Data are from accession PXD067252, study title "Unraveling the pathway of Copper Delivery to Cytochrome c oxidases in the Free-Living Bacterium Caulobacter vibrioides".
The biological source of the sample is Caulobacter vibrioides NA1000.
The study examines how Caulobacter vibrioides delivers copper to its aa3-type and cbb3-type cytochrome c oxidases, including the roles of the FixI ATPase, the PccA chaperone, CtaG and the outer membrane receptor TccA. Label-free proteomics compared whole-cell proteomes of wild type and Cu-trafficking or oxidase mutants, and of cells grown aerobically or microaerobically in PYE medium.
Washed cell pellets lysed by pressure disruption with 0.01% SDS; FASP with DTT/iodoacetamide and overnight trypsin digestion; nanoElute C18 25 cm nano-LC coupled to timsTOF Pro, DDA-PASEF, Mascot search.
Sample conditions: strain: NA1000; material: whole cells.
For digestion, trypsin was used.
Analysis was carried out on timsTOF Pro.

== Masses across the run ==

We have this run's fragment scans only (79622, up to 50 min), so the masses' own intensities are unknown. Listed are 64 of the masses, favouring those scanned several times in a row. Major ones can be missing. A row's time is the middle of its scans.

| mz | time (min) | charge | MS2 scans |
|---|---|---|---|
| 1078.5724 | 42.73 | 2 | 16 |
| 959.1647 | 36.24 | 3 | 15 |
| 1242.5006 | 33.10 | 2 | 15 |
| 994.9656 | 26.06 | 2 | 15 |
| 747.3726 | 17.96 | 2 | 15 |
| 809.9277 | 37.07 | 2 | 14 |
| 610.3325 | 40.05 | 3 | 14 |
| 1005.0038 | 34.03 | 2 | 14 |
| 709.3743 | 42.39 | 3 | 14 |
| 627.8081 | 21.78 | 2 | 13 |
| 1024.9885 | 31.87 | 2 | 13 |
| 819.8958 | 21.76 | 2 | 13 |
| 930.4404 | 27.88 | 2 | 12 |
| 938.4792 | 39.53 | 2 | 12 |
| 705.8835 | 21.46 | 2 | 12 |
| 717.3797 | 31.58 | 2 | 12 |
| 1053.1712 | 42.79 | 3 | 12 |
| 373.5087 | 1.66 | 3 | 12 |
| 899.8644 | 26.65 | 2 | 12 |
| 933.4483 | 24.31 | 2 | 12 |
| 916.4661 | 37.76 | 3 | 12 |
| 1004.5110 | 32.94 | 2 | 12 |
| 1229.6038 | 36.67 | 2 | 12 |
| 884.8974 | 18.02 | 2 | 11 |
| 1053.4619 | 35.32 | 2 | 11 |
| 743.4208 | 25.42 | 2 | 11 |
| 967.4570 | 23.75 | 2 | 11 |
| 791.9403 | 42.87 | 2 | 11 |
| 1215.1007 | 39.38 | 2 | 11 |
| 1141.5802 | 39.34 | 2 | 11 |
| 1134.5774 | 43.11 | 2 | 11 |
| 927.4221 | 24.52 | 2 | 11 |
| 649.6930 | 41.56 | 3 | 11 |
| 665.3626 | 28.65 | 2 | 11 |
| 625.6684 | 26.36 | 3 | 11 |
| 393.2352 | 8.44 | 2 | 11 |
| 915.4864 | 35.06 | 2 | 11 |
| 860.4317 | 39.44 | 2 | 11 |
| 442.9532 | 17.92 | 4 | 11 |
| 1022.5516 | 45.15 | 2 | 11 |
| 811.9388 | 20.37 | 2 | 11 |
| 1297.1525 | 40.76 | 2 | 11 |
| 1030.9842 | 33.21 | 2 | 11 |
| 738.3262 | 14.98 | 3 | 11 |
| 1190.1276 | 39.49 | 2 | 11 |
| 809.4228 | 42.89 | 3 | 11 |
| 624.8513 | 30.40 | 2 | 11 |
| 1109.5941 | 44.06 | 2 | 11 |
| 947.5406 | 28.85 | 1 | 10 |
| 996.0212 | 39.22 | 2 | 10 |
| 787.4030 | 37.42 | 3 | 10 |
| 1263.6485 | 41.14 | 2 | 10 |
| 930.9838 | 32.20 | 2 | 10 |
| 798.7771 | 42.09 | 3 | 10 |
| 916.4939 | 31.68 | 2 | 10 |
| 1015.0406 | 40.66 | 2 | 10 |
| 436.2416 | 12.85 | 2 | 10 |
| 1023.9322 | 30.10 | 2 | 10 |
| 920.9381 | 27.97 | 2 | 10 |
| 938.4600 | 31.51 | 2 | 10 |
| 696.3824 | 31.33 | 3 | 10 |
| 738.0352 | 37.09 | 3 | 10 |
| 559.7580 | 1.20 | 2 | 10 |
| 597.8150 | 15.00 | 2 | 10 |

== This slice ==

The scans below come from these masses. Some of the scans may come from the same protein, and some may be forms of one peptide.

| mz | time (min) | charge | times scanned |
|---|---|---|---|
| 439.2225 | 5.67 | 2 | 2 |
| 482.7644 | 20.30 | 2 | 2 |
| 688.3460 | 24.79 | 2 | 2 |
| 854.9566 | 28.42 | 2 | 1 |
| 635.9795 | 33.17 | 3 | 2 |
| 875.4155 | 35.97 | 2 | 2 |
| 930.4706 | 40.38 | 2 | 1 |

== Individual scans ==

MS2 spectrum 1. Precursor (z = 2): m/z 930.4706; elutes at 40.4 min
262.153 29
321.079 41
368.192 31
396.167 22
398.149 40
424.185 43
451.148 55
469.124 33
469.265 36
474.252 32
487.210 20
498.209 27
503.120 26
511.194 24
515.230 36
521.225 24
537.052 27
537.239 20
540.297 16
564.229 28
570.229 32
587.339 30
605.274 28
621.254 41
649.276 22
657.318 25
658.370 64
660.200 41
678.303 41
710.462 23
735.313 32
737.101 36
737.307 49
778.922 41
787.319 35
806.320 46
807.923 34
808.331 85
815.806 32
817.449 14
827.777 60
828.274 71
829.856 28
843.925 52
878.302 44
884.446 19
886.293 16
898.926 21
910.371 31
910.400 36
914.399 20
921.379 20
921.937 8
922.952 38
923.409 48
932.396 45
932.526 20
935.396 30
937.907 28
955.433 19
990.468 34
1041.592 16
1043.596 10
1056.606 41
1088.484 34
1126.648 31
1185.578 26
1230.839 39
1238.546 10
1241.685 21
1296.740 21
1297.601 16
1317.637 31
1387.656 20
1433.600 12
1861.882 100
Candidates:
1) SSEM[Oxidation]IGNAPWIALPETK - high
Fragment assignments:
658.37 y6
451.15 b4
806.32 b8
621.25 b6
778.92 y14^2
474.25 y4
587.34 y5
564.23 b5
921.94 parent-NH3^2

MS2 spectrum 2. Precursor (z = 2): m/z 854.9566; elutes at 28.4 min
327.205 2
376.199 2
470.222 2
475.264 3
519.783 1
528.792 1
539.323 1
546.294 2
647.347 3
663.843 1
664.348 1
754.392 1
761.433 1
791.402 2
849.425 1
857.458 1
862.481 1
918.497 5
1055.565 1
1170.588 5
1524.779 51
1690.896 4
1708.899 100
Candidates:
1) AIPTGVDHGTITAVSGGR - very high
Fragment assignments:
1708.90 parent
1524.78 y16
1170.59 y12
918.50 y10
647.35 y7
475.26 y5
470.22 PTGVD internal
791.40 b8
376.20 y4
546.29 y6
1055.57 y11
539.32 b6
754.39 y16-NH3^2
664.35 y14^2 13C
663.84 y14^2

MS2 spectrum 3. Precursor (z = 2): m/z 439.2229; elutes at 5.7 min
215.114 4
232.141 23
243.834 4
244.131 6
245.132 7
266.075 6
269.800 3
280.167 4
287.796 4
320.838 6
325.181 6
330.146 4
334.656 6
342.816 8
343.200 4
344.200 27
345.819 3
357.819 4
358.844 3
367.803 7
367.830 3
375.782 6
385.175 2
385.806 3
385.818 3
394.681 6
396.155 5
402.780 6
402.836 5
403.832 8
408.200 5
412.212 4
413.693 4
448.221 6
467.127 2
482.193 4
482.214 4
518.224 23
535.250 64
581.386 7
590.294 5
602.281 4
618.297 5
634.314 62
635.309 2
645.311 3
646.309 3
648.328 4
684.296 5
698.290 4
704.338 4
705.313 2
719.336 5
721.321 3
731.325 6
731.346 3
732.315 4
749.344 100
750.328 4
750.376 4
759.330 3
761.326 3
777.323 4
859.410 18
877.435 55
Candidates:
1) KDVSTDGR - very high
Fragment assignments:
749.34 y7
535.25 y5
634.31 y6
232.14 y2
518.22 y5-NH3
448.22 y4
244.13 b2
731.33 y7-H2O
330.15 y3-NH3
732.32 y7-NH3
343.20 b3
215.11 y2-NH3
646.31 b6

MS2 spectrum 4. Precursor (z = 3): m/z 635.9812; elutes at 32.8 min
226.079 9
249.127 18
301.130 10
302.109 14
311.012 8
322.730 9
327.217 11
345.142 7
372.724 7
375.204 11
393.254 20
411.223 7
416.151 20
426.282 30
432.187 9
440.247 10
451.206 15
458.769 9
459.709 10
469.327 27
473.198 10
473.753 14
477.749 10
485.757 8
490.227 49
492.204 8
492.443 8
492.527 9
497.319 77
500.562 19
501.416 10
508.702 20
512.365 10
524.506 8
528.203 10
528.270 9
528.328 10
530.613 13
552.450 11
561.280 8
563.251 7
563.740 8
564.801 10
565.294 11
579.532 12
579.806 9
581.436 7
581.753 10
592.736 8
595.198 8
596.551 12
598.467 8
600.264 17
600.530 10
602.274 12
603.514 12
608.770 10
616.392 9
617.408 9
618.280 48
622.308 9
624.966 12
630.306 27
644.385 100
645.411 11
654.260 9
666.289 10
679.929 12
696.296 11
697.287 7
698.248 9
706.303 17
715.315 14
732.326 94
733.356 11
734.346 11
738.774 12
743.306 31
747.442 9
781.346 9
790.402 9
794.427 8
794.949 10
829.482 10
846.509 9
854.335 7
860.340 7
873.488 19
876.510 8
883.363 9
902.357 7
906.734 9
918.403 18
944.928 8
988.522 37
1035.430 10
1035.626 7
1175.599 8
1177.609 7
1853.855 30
Candidates:
1) RAVVAFTQDWNQDAER - very high
Fragment assignments:
644.39 b6
732.33 y6
497.32 b5
490.23 y4
618.28 y5
988.52 b9
426.28 b4
469.33 a5
630.31 parent-NH3^3
508.70 y8-NH3^2
873.49 b8
918.40 y7
600.26 y5-H2O
715.32 y6-NH3
696.30 y11-H2O^2
327.22 b3
375.20 y3
459.71 y7^2
301.13 y5-NH3^2
473.20 y4-NH3
781.35 y13-H2O^2
616.39 a6
485.76 b9-H2O^2
345.14 TQD internal

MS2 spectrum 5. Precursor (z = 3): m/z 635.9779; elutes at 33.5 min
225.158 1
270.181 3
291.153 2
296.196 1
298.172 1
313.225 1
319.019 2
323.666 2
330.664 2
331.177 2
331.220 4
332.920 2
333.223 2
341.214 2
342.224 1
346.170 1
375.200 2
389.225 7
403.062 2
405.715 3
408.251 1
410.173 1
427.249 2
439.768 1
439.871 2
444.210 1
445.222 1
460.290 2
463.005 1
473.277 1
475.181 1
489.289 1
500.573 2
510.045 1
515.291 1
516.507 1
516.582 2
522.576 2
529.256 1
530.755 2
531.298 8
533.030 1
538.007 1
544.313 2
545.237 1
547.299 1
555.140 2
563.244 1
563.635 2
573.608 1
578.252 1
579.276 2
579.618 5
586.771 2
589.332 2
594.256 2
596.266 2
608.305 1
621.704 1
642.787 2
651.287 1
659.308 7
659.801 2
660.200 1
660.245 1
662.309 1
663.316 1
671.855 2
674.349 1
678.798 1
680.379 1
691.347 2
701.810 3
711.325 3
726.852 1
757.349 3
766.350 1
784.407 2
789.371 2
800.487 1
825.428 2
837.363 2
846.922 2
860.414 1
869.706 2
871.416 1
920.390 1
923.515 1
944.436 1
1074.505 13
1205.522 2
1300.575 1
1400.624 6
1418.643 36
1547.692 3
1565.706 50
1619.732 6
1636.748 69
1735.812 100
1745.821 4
Candidates:
1) AVVAFTQDWNQDAERR - very high
Fragment assignments:
1735.81 y14
1636.75 y13
1565.71 y12
1418.64 y11
1074.51 y8
531.30 y4
659.31 y10^2
1619.73 y13-NH3
1400.62 y11-H2O
331.22 y2
270.18 b3
1547.69 y12-H2O
757.35 y6-NH3
589.33 b6
323.67 y5^2
579.28 y14^3
341.21 b4
1300.58 y10-NH3
313.23 a4

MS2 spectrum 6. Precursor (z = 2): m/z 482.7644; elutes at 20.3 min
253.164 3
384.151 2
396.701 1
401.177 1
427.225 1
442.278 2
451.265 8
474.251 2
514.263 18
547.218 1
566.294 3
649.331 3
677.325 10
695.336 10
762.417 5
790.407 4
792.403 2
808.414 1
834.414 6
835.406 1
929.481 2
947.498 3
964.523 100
Candidates:
1) IREDYLR - very high
Fragment assignments:
964.52 parent
514.26 b4
677.33 b5
695.34 y5
451.27 y3
834.41 y6-NH3
762.42 a6
790.41 b6
649.33 a5
253.16 b2-NH3
566.29 y4
474.25 parent-NH3^2
401.18 RED internal

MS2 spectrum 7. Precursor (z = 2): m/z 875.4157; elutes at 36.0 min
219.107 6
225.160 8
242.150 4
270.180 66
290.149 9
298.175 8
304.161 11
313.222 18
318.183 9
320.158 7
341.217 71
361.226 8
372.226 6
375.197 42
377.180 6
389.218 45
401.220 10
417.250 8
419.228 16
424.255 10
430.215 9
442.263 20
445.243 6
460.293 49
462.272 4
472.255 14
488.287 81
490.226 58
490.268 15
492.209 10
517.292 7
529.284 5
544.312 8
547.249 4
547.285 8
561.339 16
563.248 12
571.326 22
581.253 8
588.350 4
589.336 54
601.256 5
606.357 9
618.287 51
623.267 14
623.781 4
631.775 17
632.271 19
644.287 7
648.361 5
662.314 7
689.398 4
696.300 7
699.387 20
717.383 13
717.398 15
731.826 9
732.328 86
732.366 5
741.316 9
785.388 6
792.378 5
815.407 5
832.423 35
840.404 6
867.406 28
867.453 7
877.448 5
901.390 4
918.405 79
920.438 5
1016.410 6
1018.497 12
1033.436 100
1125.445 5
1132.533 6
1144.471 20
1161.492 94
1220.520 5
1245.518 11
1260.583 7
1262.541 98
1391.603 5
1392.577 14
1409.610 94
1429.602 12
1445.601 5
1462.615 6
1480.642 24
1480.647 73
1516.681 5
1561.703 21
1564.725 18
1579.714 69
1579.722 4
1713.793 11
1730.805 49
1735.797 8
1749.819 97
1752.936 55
Compared with scan 5, this peptide measures about 156.10 Da lighter. Shared peaks include that scan's b3, b4 and b6. Moved by the same mass, divided by the ion's charge: that scan's y4 to 375.20 (y3 here), y8 to 918.41 (y7 here), y10^2 to 581.25 (y9^2 here), y11 to 1262.54 (y10 here), y12 to 1409.61 (y11 here).
Candidates:
1) AVVAFTQDWNQDAER - very high
Fragment assignments:
1033.44 y8
1262.54 y10
1749.82 parent
1161.49 y9
1409.61 y11
732.33 y6
488.29 b5
918.41 y7
1480.65 y12
341.22 b4
1579.71 y13
270.18 b3
490.23 y4
589.34 b6
618.29 y5
460.29 a5
375.20 y3
832.42 b8
571.33 b6-H2O
1561.70 y13-H2O
699.39 b7-H2O
1144.47 y9-NH3
632.27 y10^2 13C
313.22 a4
631.78 y10^2
561.34 a6
419.23 VAFT internal
717.40 b7
1392.58 y11-NH3
623.27 y10-NH3^2
1018.50 b9
304.16 y2
1245.52 y10-NH3
492.21 FTQD internal
731.83 y12-H2O^2
318.18 VAF internal
581.25 y9^2
417.25 VVAF internal
696.30 y11-H2O^2
1016.41 y8-NH3
1132.53 b10
377.18 FTQ internal
1391.60 y11-H2O
601.26 y5-NH3
901.39 y7-NH3
689.40 a7

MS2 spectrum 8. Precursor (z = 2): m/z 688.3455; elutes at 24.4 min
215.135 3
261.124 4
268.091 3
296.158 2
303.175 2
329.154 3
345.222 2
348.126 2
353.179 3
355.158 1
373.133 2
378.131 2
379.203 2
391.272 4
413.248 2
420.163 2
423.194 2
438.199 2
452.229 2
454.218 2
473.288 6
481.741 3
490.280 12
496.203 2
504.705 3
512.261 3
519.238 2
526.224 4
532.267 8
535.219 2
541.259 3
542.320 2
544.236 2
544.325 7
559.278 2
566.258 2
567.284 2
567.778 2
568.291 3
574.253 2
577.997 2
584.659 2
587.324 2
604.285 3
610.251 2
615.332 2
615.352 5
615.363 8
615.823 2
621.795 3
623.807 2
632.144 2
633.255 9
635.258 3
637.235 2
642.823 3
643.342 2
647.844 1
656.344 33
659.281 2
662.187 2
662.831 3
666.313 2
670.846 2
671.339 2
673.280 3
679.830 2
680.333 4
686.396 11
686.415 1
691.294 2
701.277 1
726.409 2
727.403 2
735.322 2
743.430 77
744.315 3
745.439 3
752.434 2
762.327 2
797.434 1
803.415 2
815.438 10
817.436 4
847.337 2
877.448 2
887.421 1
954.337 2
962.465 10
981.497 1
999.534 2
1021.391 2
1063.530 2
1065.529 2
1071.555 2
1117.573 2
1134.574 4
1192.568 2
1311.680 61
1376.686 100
Candidates:
1) M[Oxidation]LAADDPRPAFR - moderate
Fragment assignments:
743.43 y6
656.34 parent-CH4SO^2
490.28 y4
633.26 b6
261.12 b2
666.31 b7-CH4SO
519.24 b10-NH3^2
679.83 parent-NH3^2
726.41 y6-NH3
Further peaks fit a co-eluting peptide: ELATM[Oxidation]EAAAQAVR, charge 2, m/z 688.85; its peaks: y3 345.22, y7 686.40, b6 691.29, y8 815.44

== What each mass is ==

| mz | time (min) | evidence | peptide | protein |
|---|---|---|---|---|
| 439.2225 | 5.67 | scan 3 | KDVSTDGR | Poly(A) polymerase/tRNA-nucleotidyltransferase (A0A0H3C6S6) |
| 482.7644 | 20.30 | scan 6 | IREDYLR | Poly(A) polymerase/tRNA-nucleotidyltransferase (A0A0H3C6S6) |
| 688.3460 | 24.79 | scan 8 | M[Oxidation]LAADDPRPAFR (uncertain) | Poly(A) polymerase/tRNA-nucleotidyltransferase (A0A0H3C6S6), if the peptide is right |
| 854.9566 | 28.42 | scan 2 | AIPTGVDHGTITAVSGGR | Poly(A) polymerase/tRNA-nucleotidyltransferase (A0A0H3C6S6) |
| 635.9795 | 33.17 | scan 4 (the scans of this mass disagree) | RAVVAFTQDWNQDAER | Poly(A) polymerase/tRNA-nucleotidyltransferase (A0A0H3C6S6) |
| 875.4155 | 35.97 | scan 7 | AVVAFTQDWNQDAER | Poly(A) polymerase/tRNA-nucleotidyltransferase (A0A0H3C6S6) |
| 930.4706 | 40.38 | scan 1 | SSEM[Oxidation]IGNAPWIALPETK | Poly(A) polymerase/tRNA-nucleotidyltransferase (A0A0H3C6S6) |

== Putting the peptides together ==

- Scans 1, 2, 3, 4, 5, 6 and 7: 7 peptides of Poly(A) polymerase/tRNA-nucleotidyltransferase (CCNA_00413, A0A0H3C6S6). These scans cover residues 2-18, 74-91, 100-124 and 165-171 of its 417 residues. Scan 8 may belong here too.